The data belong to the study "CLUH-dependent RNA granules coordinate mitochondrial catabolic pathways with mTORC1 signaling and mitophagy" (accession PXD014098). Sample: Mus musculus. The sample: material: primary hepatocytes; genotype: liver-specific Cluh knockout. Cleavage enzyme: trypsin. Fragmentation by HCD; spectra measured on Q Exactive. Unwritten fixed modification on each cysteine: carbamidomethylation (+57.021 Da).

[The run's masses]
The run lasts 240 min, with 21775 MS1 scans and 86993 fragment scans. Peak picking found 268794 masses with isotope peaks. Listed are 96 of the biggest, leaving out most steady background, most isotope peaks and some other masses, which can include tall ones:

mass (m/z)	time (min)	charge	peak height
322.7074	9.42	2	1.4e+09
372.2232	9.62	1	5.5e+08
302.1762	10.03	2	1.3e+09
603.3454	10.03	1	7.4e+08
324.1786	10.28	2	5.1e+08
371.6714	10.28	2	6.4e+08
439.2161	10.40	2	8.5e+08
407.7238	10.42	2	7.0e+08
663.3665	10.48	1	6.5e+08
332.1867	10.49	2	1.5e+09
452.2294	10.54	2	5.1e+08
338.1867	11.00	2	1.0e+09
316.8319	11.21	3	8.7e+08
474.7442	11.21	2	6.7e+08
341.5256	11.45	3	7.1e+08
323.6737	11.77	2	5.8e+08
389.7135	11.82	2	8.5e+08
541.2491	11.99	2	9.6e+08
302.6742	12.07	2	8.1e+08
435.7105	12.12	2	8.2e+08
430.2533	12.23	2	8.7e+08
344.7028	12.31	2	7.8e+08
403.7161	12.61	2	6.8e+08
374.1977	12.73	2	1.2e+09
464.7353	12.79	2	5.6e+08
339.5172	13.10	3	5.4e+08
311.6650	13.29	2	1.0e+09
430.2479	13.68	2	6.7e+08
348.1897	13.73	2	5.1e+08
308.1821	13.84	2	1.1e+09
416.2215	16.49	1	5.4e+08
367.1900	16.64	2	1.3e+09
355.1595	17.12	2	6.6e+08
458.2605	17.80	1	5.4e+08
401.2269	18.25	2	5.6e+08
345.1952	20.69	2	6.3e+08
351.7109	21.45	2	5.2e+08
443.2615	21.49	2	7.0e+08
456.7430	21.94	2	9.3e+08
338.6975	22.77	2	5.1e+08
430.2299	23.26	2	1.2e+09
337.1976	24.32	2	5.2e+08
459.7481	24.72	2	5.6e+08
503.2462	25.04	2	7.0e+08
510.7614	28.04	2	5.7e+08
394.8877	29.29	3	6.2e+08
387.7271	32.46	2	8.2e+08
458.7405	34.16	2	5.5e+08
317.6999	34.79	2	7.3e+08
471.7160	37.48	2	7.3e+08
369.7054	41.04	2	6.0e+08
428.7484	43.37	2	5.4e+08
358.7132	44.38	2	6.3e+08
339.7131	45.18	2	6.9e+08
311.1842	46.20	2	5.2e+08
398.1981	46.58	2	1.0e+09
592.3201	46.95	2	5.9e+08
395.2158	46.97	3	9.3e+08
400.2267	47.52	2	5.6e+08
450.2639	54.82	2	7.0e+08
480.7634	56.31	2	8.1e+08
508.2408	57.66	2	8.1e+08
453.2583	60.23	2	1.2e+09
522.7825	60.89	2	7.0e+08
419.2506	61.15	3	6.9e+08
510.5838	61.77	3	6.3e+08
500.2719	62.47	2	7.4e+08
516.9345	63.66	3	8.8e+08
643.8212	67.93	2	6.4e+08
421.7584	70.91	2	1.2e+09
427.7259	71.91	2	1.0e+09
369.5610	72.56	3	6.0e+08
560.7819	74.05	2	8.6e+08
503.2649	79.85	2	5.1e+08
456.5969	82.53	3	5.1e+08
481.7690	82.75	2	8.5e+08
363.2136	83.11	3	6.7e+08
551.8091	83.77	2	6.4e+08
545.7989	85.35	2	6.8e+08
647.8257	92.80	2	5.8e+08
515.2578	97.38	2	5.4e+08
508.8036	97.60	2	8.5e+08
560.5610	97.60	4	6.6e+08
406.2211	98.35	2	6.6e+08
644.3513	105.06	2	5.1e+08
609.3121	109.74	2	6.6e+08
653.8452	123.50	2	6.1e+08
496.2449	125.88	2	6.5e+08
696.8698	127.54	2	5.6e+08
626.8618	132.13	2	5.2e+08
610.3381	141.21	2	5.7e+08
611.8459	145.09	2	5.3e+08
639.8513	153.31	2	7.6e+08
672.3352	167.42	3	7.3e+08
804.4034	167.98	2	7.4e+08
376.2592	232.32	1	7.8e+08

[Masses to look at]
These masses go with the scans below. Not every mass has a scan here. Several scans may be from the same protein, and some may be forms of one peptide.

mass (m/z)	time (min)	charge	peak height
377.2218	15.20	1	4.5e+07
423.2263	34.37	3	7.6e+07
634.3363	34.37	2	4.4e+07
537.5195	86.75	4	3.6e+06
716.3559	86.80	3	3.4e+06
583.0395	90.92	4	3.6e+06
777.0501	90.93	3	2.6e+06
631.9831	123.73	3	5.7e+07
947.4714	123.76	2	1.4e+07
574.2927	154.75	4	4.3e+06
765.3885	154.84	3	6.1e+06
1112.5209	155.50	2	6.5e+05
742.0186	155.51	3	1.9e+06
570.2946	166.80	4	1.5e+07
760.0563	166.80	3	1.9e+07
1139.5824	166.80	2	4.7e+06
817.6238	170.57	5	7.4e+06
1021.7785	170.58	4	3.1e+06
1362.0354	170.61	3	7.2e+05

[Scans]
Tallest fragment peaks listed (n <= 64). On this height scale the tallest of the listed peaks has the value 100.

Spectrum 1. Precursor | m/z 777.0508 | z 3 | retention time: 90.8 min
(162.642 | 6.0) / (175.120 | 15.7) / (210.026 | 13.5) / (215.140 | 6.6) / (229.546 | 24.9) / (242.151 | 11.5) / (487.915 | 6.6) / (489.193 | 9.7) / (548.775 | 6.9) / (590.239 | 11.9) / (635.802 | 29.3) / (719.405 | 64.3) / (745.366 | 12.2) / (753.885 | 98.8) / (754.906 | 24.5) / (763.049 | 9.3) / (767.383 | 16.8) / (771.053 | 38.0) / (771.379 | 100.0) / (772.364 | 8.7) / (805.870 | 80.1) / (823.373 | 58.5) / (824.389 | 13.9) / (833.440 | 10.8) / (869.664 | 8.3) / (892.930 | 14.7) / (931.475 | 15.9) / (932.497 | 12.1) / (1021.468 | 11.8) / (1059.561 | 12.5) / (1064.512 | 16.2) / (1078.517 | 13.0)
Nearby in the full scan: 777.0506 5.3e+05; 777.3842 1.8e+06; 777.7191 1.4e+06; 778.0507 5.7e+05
Labelled peaks:
- y1+ +R, 175.12
- y7+, 719.41
- y9+ +PD, 931.48
- y13++, 753.89
- y15++ +YD, 892.93
- b7+, 823.37
- b10++ +YQR, 635.80
- b13++ +QPD, 805.87
- b18++, 1021.47
- y13-NH3++, 745.37
- prec-H2O+++, 771.05
- prec-NH3+++, 771.38
Possible sequences:
- GPFSRYDYQRQPDSGISSIR [strong]
From: Dolichyl-diphosphooligosaccharide--protein glycosyltransferase subunit 1 (Rpn1, Q91YQ5)

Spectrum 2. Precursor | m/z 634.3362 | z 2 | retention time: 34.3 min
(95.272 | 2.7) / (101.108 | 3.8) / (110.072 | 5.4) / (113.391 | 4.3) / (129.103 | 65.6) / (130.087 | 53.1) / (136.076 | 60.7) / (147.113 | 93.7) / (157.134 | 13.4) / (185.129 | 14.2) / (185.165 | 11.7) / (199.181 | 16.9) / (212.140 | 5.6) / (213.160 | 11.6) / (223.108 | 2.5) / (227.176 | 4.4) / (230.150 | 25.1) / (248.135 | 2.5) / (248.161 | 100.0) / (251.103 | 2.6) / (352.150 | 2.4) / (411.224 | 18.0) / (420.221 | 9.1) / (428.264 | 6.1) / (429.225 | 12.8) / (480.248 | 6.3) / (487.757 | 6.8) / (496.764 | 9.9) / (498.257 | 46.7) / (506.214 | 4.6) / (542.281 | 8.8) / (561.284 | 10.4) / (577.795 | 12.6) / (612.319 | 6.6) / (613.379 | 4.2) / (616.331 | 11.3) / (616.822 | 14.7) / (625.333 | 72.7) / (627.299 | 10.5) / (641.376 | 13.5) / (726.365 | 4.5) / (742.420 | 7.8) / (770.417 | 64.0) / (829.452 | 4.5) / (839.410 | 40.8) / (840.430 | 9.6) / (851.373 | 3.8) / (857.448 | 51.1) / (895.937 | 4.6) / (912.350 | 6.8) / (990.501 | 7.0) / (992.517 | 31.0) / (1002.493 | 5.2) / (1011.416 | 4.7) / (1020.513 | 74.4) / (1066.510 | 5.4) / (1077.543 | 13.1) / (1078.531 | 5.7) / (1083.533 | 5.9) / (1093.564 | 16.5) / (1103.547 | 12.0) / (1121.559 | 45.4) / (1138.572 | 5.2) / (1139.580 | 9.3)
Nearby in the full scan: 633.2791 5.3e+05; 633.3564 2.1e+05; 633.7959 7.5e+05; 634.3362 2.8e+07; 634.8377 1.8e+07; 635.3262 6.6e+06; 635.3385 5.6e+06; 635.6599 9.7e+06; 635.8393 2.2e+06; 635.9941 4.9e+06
Labelled peaks:
- y1+ +K, 147.11
- y2+ +T, 248.16
- y3+ +Y, 411.22
- y4+ +S, 498.26
- y5+ +E, 627.30
- y6+ +V, 726.37
- y9++ +SRN, 542.28
- y10++ +A, 577.80
- b2+ +LA, 185.13
- b4+ +SR, 428.26
- b6+ +NV, 641.38
- b7+ +E, 770.42
- b8+ +S, 857.45
- b8++, 429.23
- b9+ +Y, 1020.51
- b10+ +T, 1121.56
- b10++, 561.28
- y1-H2O+, 129.10
- y1-NH3+, 130.09
- y2-H2O+, 230.15
- y4-H2O+, 480.25
- y9-NH3+, 1066.51
- b8-NH3+, 840.43
- b8-H2O++, 420.22
- b9-H2O+, 1002.49
- b10-H2O+, 1103.55
- a2+, 157.13
- a6+, 613.38
- a7+, 742.42
- a8+, 829.45
- a9+, 992.52
- a10+, 1093.56
- prec-H2O++, 625.33
- int SY-CO, 223.11
- int SY, 251.10
- int SYT, 352.15
- imm K, 101.11
- imm Y, 136.08
Possible sequences:
- LASRNVESYTK [very strong]
From: Dolichyl-diphosphooligosaccharide--protein glycosyltransferase subunit 1 (Rpn1, Q91YQ5)

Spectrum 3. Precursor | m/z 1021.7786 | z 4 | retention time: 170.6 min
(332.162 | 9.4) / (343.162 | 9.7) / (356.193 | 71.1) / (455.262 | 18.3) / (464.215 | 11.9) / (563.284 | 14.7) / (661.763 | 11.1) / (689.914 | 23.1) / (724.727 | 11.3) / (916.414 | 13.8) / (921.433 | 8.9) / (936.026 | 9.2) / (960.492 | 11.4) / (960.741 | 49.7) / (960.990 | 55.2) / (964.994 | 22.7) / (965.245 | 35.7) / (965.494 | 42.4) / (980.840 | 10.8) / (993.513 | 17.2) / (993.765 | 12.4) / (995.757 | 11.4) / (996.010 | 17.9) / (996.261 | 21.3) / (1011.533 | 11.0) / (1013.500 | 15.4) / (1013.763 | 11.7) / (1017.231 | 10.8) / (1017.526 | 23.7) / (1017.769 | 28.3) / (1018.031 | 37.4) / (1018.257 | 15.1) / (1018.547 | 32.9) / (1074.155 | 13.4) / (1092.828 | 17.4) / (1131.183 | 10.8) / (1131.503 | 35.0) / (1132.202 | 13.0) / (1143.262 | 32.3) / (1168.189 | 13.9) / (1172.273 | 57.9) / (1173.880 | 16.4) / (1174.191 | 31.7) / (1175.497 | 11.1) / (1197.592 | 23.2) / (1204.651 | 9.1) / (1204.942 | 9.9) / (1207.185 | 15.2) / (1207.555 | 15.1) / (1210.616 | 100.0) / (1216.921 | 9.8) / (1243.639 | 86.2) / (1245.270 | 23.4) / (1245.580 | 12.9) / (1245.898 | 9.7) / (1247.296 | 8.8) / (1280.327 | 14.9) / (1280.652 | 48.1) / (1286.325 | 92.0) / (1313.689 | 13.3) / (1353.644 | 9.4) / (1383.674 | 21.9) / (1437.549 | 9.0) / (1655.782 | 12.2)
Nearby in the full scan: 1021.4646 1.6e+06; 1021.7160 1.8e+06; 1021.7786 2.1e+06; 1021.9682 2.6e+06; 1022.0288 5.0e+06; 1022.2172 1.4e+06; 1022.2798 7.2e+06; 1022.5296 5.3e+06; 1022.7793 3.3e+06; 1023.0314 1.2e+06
Labelled peaks:
- y12++, 689.91
- y16++, 936.03
- y29+++, 1143.26
- y30+++ +S, 1172.27
- y31+++ +D, 1210.62
- y32+++ +V, 1243.64
- y33+++ +Q, 1286.33
- y33++++, 964.99
- b3+ +NIQ, 356.19
- b4+ +V, 455.26
- b23++, 1353.64
- prec-NH3++++, 1017.53
- int QVD, 343.16
- y33++++ isotope, 965.25
- y33++++ 2nd isotope, 965.49
- prec-NH3++++ isotope, 1017.77
Possible sequences:
- NIQVDSPYDISRAPDELHYTYLDTFGRPVIVAYKK [weak]
From: Dolichyl-diphosphooligosaccharide--protein glycosyltransferase subunit 1 (Rpn1, Q91YQ5), if the peptide is right
Probably co-isolated: NSWGSQWGENGYFLIER (2+, m/z 1021.98): y8+ 1011.53, y10+ 1197.59, y11+ 1383.67, y14+ 1655.78

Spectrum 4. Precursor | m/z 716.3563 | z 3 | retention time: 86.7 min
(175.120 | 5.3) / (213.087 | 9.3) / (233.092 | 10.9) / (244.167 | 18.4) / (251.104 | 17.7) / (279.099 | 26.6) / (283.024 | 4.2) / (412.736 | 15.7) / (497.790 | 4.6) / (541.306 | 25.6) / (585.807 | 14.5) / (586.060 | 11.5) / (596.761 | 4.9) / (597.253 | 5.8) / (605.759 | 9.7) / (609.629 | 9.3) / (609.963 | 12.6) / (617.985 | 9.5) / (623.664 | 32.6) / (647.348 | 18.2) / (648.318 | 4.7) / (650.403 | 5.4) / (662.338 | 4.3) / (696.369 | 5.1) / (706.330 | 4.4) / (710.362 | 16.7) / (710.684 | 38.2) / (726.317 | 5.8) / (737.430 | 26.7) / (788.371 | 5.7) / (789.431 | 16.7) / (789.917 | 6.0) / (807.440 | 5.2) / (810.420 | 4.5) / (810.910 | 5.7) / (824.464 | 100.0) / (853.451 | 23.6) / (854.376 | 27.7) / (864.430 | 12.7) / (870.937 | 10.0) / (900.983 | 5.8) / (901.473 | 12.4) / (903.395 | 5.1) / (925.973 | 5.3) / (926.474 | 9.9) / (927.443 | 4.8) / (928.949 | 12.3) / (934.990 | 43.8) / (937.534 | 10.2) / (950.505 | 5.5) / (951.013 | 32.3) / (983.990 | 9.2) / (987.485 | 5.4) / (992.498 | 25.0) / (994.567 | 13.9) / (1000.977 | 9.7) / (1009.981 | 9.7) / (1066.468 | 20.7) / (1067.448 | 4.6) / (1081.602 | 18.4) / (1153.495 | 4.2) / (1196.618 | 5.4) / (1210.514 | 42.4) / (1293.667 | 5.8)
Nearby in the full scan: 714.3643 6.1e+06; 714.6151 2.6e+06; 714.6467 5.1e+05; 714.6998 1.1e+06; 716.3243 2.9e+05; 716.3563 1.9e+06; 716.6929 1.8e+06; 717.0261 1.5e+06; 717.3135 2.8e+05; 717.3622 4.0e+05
Labelled peaks:
- y5+, 650.40
- y6+ +S, 737.43
- y7+ +S, 824.46
- y7++, 412.74
- y8+ +I, 937.53
- y9+ +G, 994.57
- y9++, 497.79
- y10+ +S, 1081.60
- y10++, 541.31
- y11+ +D, 1196.62
- y12+ +P, 1293.67
- y12++, 647.35
- y14++ +RQ, 789.43
- y15++ +Q, 853.45
- y16++ +Y, 934.99
- y16+++, 623.66
- y17++ +D, 992.50
- b2+ +YD, 279.10
- b5+ +YQR, 726.32
- b6+ +Q, 854.38
- b8+ +PD, 1066.47
- b9+ +S, 1153.50
- b10+ +G, 1210.51
- b10++, 605.76
- b16++, 927.44
- b17++ +F, 1000.98
- y7-NH3+, 807.44
- y16-H2O++, 925.97
- y16-NH3++, 926.47
- y17-NH3++, 983.99
- b10-H2O++, 596.76
- b10-NH3++, 597.25
- a2+, 251.10
- prec-H2O+++, 710.36
- prec-NH3+++, 710.68
- int PD, 213.09
Possible sequences:
- YDYQRQPDSGISSIRSFK [very strong]
From: Dolichyl-diphosphooligosaccharide--protein glycosyltransferase subunit 1 (Rpn1, Q91YQ5)

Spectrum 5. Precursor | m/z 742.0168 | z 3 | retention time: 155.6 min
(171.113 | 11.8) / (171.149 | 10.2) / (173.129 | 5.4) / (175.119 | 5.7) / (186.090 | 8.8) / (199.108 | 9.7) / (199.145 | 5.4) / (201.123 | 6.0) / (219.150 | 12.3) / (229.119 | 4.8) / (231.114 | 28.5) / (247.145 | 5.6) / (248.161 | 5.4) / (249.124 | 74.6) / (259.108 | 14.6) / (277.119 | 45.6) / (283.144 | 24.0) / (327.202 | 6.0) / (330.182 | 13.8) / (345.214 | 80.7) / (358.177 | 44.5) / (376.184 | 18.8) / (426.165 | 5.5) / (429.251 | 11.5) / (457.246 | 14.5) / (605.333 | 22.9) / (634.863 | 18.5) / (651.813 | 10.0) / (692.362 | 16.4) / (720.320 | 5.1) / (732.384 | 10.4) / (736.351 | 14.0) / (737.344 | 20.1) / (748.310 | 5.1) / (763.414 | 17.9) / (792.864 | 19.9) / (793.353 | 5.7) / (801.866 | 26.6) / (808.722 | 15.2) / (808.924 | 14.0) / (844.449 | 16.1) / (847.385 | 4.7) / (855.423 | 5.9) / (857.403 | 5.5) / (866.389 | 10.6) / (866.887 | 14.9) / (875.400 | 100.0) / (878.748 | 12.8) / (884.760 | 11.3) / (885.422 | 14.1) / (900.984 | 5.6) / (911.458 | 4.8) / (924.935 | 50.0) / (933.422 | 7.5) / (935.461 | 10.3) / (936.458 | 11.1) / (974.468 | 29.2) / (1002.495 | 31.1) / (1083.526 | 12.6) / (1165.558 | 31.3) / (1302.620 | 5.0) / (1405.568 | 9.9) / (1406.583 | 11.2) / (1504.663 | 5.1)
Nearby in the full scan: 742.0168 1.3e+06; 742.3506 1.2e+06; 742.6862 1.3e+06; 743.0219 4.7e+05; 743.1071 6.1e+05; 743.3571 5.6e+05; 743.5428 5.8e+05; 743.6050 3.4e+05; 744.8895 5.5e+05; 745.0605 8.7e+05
Labelled peaks:
- y2+ +TK, 248.16
- y3+ +P, 345.21
- y5+ +PY, 605.33
- y6+ +S, 692.36
- y7+ +Y, 855.42
- y8+ +F, 1002.50
- y9+ +Y, 1165.56
- y10+ +H, 1302.62
- y10++, 651.81
- y12++ +GN, 737.34
- y13++ +E, 801.87
- y14++ +F, 875.40
- y15++ +V, 924.94
- y16++ +V, 974.47
- b2+ +Q(+0.98)F, 277.12
- b3+ +V, 376.18
- y3-H2O+, 327.20
- y13-H2O++, 792.86
- y13-NH3++, 793.35
- y14-H2O++, 866.39
- y14-NH3++, 866.89
- b2-H2O+, 259.11
- b3-H2O+, 358.18
- b4-H2O+, 457.25
- a2+, 249.12
- int PT-CO, 171.11
- int VV-CO, 171.15
- int PT, 199.11
- int VV, 199.15
- int FV-CO, 219.15
- int FV, 247.15
Possible sequences:
- Q(+0.98)FVVFEGNHYFYSPYPTK [very strong]
From: Dolichyl-diphosphooligosaccharide--protein glycosyltransferase subunit 1 (Rpn1, Q91YQ5)

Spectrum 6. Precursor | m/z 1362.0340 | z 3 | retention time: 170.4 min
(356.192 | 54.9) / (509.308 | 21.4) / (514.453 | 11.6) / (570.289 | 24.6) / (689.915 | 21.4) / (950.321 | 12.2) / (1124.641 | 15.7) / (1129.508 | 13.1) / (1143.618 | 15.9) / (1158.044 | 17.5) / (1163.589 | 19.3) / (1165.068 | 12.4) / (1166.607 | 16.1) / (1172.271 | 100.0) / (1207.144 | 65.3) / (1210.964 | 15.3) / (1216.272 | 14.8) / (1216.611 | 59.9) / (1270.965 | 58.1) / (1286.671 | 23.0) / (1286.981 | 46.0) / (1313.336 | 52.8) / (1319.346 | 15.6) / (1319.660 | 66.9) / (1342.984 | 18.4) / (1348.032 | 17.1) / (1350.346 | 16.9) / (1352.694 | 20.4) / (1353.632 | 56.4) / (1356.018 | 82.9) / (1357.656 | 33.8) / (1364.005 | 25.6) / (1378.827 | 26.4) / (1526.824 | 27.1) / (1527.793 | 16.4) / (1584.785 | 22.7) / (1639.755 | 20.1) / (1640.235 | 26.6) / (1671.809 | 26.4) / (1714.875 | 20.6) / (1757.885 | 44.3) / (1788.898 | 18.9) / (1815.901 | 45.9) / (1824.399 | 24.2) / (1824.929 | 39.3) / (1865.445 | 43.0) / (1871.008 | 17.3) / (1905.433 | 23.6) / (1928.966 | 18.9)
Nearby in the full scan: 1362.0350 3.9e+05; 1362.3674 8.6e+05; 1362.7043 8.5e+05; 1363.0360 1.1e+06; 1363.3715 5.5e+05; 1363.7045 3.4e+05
Labelled peaks:
- y4+, 509.31
- y12+, 1378.83
- y12++, 689.92
- y16+, 1871.01
- y20++, 1207.14
- y26++, 1526.82
- y30++, 1757.89
- y33++ +QVD, 1928.97
- b3+ +NIQ, 356.19
- b5+ +VD, 570.29
- b15+, 1671.81
- b20++, 1158.04
- b23++ +YLD, 1353.63
- b33++, 1905.43
- prec-H2O+++, 1356.02
Possible sequences:
- NIQVDSPYDISRAPDELHYTYLDTFGRPVIVAYKK [strong]
From: Dolichyl-diphosphooligosaccharide--protein glycosyltransferase subunit 1 (Rpn1, Q91YQ5)

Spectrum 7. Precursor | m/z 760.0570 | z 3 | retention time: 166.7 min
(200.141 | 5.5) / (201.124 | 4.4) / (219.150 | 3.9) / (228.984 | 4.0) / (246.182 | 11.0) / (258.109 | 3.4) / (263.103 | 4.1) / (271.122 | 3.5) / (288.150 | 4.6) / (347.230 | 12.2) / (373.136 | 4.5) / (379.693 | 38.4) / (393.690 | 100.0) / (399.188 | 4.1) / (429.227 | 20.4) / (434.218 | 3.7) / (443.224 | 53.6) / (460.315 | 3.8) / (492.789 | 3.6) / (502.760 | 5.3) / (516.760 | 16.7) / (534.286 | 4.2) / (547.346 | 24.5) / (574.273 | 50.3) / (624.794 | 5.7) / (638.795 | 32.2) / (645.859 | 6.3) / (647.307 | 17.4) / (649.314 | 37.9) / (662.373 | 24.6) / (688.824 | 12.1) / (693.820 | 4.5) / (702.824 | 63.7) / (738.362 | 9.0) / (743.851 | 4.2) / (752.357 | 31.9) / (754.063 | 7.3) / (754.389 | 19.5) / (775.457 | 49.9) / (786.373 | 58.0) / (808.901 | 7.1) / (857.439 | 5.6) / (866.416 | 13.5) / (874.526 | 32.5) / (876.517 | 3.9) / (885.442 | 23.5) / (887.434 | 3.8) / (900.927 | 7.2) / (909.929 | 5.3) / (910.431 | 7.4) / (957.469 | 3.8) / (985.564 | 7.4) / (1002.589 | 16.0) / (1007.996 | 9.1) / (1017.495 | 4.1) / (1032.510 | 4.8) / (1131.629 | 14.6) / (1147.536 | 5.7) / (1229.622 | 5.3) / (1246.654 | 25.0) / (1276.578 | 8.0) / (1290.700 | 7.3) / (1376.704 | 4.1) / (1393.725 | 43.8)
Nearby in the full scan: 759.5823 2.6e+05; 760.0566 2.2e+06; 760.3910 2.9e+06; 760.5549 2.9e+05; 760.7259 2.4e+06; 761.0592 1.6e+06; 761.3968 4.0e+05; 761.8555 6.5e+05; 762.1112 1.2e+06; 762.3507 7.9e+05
Labelled peaks:
- y2+ +VK, 246.18
- y3+ +T, 347.23
- y4+ +L, 460.32
- y5+ +S, 547.35
- y6+ +D, 662.37
- y7+ +I, 775.46
- y8+ +V, 874.53
- y9+ +Q, 1002.59
- y10+ +E, 1131.63
- y11+ +D, 1246.65
- y12+ +F, 1393.73
- b2+ +MR, 288.15
- b4+ +FV, 534.29
- b5+ +D, 649.31
- b6+ +H, 786.37
- b6++, 393.69
- b7+ +V, 885.44
- b7++, 443.22
- b8+ +F, 1032.51
- b8++, 516.76
- b9+ +D, 1147.54
- b9++, 574.27
- b10+ +E, 1276.58
- b10++, 638.80
- b11++ +Q, 702.82
- b12++ +V, 752.36
- b13++ +I, 808.90
- b14++ +D, 866.42
- b15++ +S, 909.93
- y9-NH3+, 985.56
- y9-H2O++, 492.79
- y11-NH3+, 1229.62
- y12-NH3+, 1376.70
- b2-NH3+, 271.12
- b7-H2O++, 434.22
- b11-H2O++, 693.82
- b12-NH3++, 743.85
- b15-H2O++, 900.93
- b16-H2O++, 957.47
- b17-H2O++, 1008.00
- prec-NH3+++, 754.39
- int SL, 201.12
- int EQ, 258.11
- int FD, 263.10
- int DEQ, 373.14
- b15++ isotope, 910.43
Possible sequences:
- MRFVDHVFDEQVIDSLTVK [very strong]
From: Dolichyl-diphosphooligosaccharide--protein glycosyltransferase subunit 1 (Rpn1, Q91YQ5)

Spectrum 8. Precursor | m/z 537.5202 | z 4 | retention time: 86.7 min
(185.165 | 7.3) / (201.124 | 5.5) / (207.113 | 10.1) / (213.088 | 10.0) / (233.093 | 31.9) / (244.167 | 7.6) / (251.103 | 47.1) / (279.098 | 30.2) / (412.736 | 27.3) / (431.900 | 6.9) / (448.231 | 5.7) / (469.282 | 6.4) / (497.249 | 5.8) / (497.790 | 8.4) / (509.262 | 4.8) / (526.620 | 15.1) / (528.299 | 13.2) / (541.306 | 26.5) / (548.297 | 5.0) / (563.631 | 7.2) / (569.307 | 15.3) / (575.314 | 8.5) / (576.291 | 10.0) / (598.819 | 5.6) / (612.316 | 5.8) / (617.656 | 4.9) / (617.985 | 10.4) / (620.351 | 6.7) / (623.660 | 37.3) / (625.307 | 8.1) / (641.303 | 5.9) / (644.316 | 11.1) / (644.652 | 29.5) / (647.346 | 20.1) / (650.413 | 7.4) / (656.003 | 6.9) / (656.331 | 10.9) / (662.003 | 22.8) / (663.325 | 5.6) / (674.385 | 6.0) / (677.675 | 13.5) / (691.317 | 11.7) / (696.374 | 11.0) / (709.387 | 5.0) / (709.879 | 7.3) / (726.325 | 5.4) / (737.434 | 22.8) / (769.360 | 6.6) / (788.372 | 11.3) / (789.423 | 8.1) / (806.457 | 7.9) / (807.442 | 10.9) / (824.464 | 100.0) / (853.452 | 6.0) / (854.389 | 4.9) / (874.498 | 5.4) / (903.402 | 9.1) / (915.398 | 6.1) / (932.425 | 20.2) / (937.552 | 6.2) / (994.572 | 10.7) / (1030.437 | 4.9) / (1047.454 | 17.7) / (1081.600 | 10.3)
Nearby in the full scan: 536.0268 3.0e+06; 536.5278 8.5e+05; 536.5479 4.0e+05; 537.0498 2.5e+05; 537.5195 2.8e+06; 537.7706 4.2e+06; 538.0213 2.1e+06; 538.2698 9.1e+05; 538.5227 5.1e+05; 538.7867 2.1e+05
Same neutral mass as scan 4, at another charge and at about the same time. Recurring here: that scan's y9+, y9++, y10+, y10++, y12++, y14++, y15++ and y16+++.
Labelled peaks:
- y6+, 737.43
- y7+ +S, 824.46
- y7++, 412.74
- y8+ +I, 937.55
- y8++, 469.28
- y9+ +G, 994.57
- y9++, 497.79
- y10+ +S, 1081.60
- y10++, 541.31
- y11++ +D, 598.82
- y12++ +P, 647.35
- y12+++, 431.90
- y14++ +RQ, 789.42
- y14+++, 526.62
- y15++ +Q, 853.45
- y15+++, 569.31
- y16+++ +Y, 623.66
- y17+++ +D, 662.00
- b2+ +YD, 279.10
- b5+ +YQR, 726.33
- b6+ +Q, 854.39
- y7-H2O+, 806.46
- y7-NH3+, 807.44
- a2+, 251.10
- int IS, 201.12
- int PD, 213.09
- int YQR, 448.23
- int RQPD, 497.25
- int YQRQ, 576.29
Possible sequences:
- YDYQRQPDSGISSIRSFK [very strong]
From: Dolichyl-diphosphooligosaccharide--protein glycosyltransferase subunit 1 (Rpn1, Q91YQ5)

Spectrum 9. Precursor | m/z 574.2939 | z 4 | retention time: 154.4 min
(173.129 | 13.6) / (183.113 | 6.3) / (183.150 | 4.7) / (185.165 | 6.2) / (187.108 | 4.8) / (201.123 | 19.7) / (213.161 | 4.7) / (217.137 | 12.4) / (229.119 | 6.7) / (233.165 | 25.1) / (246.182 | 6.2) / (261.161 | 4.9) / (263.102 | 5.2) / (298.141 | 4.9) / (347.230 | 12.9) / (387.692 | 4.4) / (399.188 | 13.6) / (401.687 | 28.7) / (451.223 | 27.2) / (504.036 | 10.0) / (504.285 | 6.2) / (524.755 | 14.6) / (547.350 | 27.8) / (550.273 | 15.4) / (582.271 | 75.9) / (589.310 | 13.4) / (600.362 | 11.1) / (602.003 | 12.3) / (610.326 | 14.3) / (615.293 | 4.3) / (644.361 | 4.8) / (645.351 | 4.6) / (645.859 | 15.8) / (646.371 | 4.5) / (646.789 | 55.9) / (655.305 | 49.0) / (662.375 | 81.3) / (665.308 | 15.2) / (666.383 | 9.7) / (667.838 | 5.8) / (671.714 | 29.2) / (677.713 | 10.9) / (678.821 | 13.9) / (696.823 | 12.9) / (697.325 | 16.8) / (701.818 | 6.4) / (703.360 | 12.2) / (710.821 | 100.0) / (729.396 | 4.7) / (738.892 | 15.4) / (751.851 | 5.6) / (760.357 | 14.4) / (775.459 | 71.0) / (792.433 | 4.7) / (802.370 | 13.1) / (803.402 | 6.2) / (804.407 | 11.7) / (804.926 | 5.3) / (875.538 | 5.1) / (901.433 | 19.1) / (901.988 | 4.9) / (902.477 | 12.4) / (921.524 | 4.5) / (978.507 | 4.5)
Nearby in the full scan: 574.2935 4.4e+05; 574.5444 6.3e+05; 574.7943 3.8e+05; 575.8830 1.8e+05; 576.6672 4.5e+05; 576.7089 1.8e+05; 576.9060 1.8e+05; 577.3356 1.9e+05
Relative to scan 7, this peptide measures about 16.00 Da heavier. Shared peaks include scan 7's y2+, y3+, y5+, y6+ and y7+. Shifted by that mass, divided by the ion's charge: that scan's b5+ to 665.31, b6+ to 802.37, b6++ to 401.69, b7+ to 901.43, b7++ to 451.22.
Labelled peaks:
- y2+ +VK, 246.18
- y3+ +T, 347.23
- y5+ +SL, 547.35
- y6+ +D, 662.38
- y7+ +I, 775.46
- b5+, 665.31
- b6+ +H, 802.37
- b6++, 401.69
- b7+ +V, 901.43
- b7++, 451.22
- b8++ +F, 524.76
- b9++ +D, 582.27
- b10++ +E, 646.79
- b11++ +Q, 710.82
- b12++ +V, 760.36
- y6-H2O+, 644.36
- y6-NH3+, 645.35
- b11-H2O++, 701.82
- b12-NH3++, 751.85
- int SL-CO, 173.13
- int SL-H2O, 183.11
- int VI-CO, 185.17
- int SL, 201.12
- int VI, 213.16
- int ID, 229.12
- int FD, 263.10
Possible sequences:
- M(+15.99)RFVDHVFDEQVIDSLTVK [very strong]
From: Dolichyl-diphosphooligosaccharide--protein glycosyltransferase subunit 1 (Rpn1, Q91YQ5)

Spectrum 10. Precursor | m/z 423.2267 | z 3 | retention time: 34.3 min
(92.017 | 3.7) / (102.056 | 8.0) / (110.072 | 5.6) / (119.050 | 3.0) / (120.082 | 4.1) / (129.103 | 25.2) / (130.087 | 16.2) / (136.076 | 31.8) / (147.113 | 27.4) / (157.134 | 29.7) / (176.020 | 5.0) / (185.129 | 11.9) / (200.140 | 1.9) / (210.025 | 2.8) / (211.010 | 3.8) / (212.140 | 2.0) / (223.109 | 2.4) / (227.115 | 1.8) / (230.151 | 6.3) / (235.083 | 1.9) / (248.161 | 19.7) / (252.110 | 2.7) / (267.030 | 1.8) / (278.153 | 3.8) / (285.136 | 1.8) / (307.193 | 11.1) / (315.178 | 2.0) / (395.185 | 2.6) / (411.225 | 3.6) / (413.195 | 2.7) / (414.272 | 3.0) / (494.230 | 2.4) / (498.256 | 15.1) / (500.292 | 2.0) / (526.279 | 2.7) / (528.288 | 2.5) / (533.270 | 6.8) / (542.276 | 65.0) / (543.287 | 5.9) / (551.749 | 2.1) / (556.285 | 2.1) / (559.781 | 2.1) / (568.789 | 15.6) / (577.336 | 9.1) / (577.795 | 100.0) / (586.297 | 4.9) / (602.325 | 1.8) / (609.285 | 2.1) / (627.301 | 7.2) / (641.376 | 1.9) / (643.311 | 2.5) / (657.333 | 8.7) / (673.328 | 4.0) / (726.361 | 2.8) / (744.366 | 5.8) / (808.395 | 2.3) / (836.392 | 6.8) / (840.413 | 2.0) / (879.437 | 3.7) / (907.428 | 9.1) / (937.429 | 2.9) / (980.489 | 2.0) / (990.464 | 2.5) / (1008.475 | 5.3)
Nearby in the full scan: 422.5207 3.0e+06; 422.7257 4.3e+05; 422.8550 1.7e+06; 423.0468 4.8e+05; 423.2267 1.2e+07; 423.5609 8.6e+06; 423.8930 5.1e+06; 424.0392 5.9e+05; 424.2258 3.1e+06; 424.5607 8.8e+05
Same neutral mass as scan 2, at another charge and at about the same time. Recurring here: scan 2's b6+, y1+, y2+, y3+, y4+, y5+, y9++ and y10++.
Labelled peaks:
- y1+ +K, 147.11
- y2+ +T, 248.16
- y3+ +Y, 411.23
- y4+ +S, 498.26
- y5+ +E, 627.30
- y7+ +NV, 840.41
- y9++ +SR, 542.28
- y10++ +A, 577.80
- b2+ +LA, 185.13
- b6+, 641.38
- y1-H2O+, 129.10
- y1-NH3+, 130.09
- y2-H2O+, 230.15
- y5-H2O+, 609.29
- y9-H2O++, 533.27
- y10-H2O++, 568.79
- a2+, 157.13
- int ASR, 315.18
- imm E, 102.06
- imm Y, 136.08
Possible sequences:
- LASRNVESYTK [very strong]
From: Dolichyl-diphosphooligosaccharide--protein glycosyltransferase subunit 1 (Rpn1, Q91YQ5)

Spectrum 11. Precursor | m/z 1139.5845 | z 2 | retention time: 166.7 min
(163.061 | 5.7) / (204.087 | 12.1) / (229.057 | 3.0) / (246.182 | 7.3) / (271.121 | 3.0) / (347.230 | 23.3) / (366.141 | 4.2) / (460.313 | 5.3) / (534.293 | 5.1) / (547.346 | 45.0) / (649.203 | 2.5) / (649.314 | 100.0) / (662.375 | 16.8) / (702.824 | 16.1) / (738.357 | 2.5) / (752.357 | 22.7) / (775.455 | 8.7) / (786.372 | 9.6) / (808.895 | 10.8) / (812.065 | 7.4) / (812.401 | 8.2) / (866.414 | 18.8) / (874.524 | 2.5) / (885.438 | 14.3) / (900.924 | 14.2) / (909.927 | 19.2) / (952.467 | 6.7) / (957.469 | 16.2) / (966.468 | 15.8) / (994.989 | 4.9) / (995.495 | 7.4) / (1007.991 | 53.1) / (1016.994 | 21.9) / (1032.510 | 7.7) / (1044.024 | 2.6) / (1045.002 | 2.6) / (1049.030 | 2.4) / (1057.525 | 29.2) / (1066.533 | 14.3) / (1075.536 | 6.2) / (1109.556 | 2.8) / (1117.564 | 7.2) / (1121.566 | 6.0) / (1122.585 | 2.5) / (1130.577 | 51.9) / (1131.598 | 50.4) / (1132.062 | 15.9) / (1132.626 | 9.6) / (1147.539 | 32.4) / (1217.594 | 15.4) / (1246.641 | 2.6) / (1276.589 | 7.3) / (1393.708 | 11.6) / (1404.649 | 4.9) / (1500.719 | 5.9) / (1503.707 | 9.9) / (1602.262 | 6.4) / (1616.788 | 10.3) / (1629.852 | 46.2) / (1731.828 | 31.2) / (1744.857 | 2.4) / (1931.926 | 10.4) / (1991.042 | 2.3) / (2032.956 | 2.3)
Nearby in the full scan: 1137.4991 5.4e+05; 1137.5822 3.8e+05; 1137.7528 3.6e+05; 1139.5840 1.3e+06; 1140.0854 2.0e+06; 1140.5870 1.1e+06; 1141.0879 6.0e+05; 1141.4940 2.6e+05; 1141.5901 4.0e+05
Same neutral mass as scan 7, at another charge and at about the same time. Shared peaks include that scan's y3+, y4+, y5+, y6+, y7+, y8+, y11+ and y12+.
Labelled peaks:
- y2+ +VK, 246.18
- y3+ +T, 347.23
- y4+ +L, 460.31
- y5+ +S, 547.35
- y6+ +D, 662.38
- y7+ +I, 775.46
- y8+ +V, 874.52
- y11+ +DEQ, 1246.64
- y12+ +F, 1393.71
- y14+ +HV, 1629.85
- y15+ +D, 1744.86
- b4+, 534.29
- b5+ +D, 649.31
- b6+ +H, 786.37
- b7+ +V, 885.44
- b8+ +F, 1032.51
- b9+ +D, 1147.54
- b10+ +E, 1276.59
- b11+ +Q, 1404.65
- b11++, 702.82
- b12+ +V, 1503.71
- b12++, 752.36
- b13+ +I, 1616.79
- b13++, 808.90
- b14+ +D, 1731.83
- b14++, 866.41
- b15++ +S, 909.93
- b16+ +L, 1931.93
- b16++, 966.47
- b17++ +T, 1016.99
- b18++ +V, 1066.53
- b2-NH3+, 271.12
- b15-H2O++, 900.92
- b16-H2O++, 957.47
- b17-H2O++, 1007.99
- b18-H2O++, 1057.53
- prec-H2O++, 1130.58
Possible sequences:
- MRFVDHVFDEQVIDSLTVK [very strong]
From: Dolichyl-diphosphooligosaccharide--protein glycosyltransferase subunit 1 (Rpn1, Q91YQ5)

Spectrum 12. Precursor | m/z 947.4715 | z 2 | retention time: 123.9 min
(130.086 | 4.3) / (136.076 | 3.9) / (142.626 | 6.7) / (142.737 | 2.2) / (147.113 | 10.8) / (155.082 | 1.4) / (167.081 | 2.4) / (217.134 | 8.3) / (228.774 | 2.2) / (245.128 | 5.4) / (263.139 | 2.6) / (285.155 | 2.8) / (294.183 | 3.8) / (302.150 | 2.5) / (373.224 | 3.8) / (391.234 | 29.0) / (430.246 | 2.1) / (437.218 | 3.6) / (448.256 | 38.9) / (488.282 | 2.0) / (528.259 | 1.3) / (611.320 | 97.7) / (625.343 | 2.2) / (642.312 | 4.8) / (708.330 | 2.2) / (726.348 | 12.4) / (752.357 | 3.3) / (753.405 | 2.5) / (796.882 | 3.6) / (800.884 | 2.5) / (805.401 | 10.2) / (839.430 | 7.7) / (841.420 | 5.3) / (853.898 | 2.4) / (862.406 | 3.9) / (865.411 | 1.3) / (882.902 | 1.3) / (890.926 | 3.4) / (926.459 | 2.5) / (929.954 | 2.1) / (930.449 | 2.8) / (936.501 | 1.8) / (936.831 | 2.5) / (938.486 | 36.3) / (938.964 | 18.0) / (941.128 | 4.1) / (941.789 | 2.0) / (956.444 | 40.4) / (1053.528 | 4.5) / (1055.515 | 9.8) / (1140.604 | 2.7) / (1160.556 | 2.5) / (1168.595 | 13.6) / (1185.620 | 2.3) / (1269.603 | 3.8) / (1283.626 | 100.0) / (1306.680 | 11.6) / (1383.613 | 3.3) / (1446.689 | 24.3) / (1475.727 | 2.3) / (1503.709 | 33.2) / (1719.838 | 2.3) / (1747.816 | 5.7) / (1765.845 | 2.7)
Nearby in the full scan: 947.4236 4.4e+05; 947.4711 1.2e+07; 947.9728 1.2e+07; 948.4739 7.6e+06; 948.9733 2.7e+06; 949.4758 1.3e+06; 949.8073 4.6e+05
Labelled peaks:
- y1+ +K, 147.11
- y2+ +F, 294.18
- y3+ +P, 391.23
- y4+ +G, 448.26
- y5+ +Y, 611.32
- y6+ +D, 726.35
- y7+ +L, 839.43
- y9+ +DV, 1053.53
- y11+ +SE, 1269.60
- y14++ +PSR, 805.40
- y16++ +GN, 890.93
- b3+ +LGN, 285.16
- b6+ +PSR, 625.34
- b8+ +SE, 841.42
- b9+ +D, 956.44
- b10+ +V, 1055.52
- b10++, 528.26
- b11+ +L, 1168.60
- b12+ +D, 1283.63
- b12++, 642.31
- b13+ +Y, 1446.69
- b14+ +G, 1503.71
- b14++, 752.36
- b15++ +P, 800.88
- b16+ +F, 1747.82
- y1-NH3+, 130.09
- y3-H2O+, 373.22
- y4-H2O+, 430.25
- y6-H2O+, 708.33
- y14-NH3++, 796.88
- y15-NH3++, 853.90
- b16-H2O++, 865.41
- a11+, 1140.60
- a16+, 1719.84
- prec-NH3++, 938.96
- int GP, 155.08
- int PF-CO, 217.13
- int PF, 245.13
- int GPF, 302.15
- imm Y, 136.08
Possible sequences:
- LGNPSRSEDVLDYGPFK [very strong]
From: Dolichyl-diphosphooligosaccharide--protein glycosyltransferase subunit 1 (Rpn1, Q91YQ5)

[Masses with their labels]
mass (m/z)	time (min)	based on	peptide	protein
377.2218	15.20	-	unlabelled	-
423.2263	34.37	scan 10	LASRNVESYTK	Rpn1
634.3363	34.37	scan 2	LASRNVESYTK	Rpn1
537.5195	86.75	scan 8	YDYQRQPDSGISSIRSFK	Rpn1
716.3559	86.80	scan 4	YDYQRQPDSGISSIRSFK	Rpn1
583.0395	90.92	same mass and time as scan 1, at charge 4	GPFSRYDYQRQPDSGISSIR	Rpn1
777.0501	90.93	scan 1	GPFSRYDYQRQPDSGISSIR	Rpn1
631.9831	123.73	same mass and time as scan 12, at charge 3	LGNPSRSEDVLDYGPFK	Rpn1
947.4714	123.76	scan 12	LGNPSRSEDVLDYGPFK	Rpn1
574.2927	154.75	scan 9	M(+15.99)RFVDHVFDEQVIDSLTVK	Rpn1
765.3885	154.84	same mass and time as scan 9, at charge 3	M(+15.99)RFVDHVFDEQVIDSLTVK	Rpn1
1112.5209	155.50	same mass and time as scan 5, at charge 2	Q(+0.98)FVVFEGNHYFYSPYPTK	Rpn1
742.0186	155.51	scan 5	Q(+0.98)FVVFEGNHYFYSPYPTK	Rpn1
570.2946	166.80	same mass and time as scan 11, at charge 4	MRFVDHVFDEQVIDSLTVK	Rpn1
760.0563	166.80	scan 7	MRFVDHVFDEQVIDSLTVK	Rpn1
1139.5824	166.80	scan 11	MRFVDHVFDEQVIDSLTVK	Rpn1
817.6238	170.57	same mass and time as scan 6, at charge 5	NIQVDSPYDISRAPDELHYTYLDTFGRPVIVAYKK	Rpn1
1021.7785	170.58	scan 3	NIQVDSPYDISRAPDELHYTYLDTFGRPVIVAYKK (uncertain)	Rpn1, if the peptide is right
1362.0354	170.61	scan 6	NIQVDSPYDISRAPDELHYTYLDTFGRPVIVAYKK	Rpn1

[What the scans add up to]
- Scans 1, 2, 4, 5, 6, 7, 8, 9, 10, 11 and 12: 7 peptides of Dolichyl-diphosphooligosaccharide--protein glycosyltransferase subunit 1 (Rpn1, Q91YQ5). These scans cover residues 153-170, 178-205, 260-282, 354-372 and 381-415 of its 608 residues. Scan 3 may belong here too.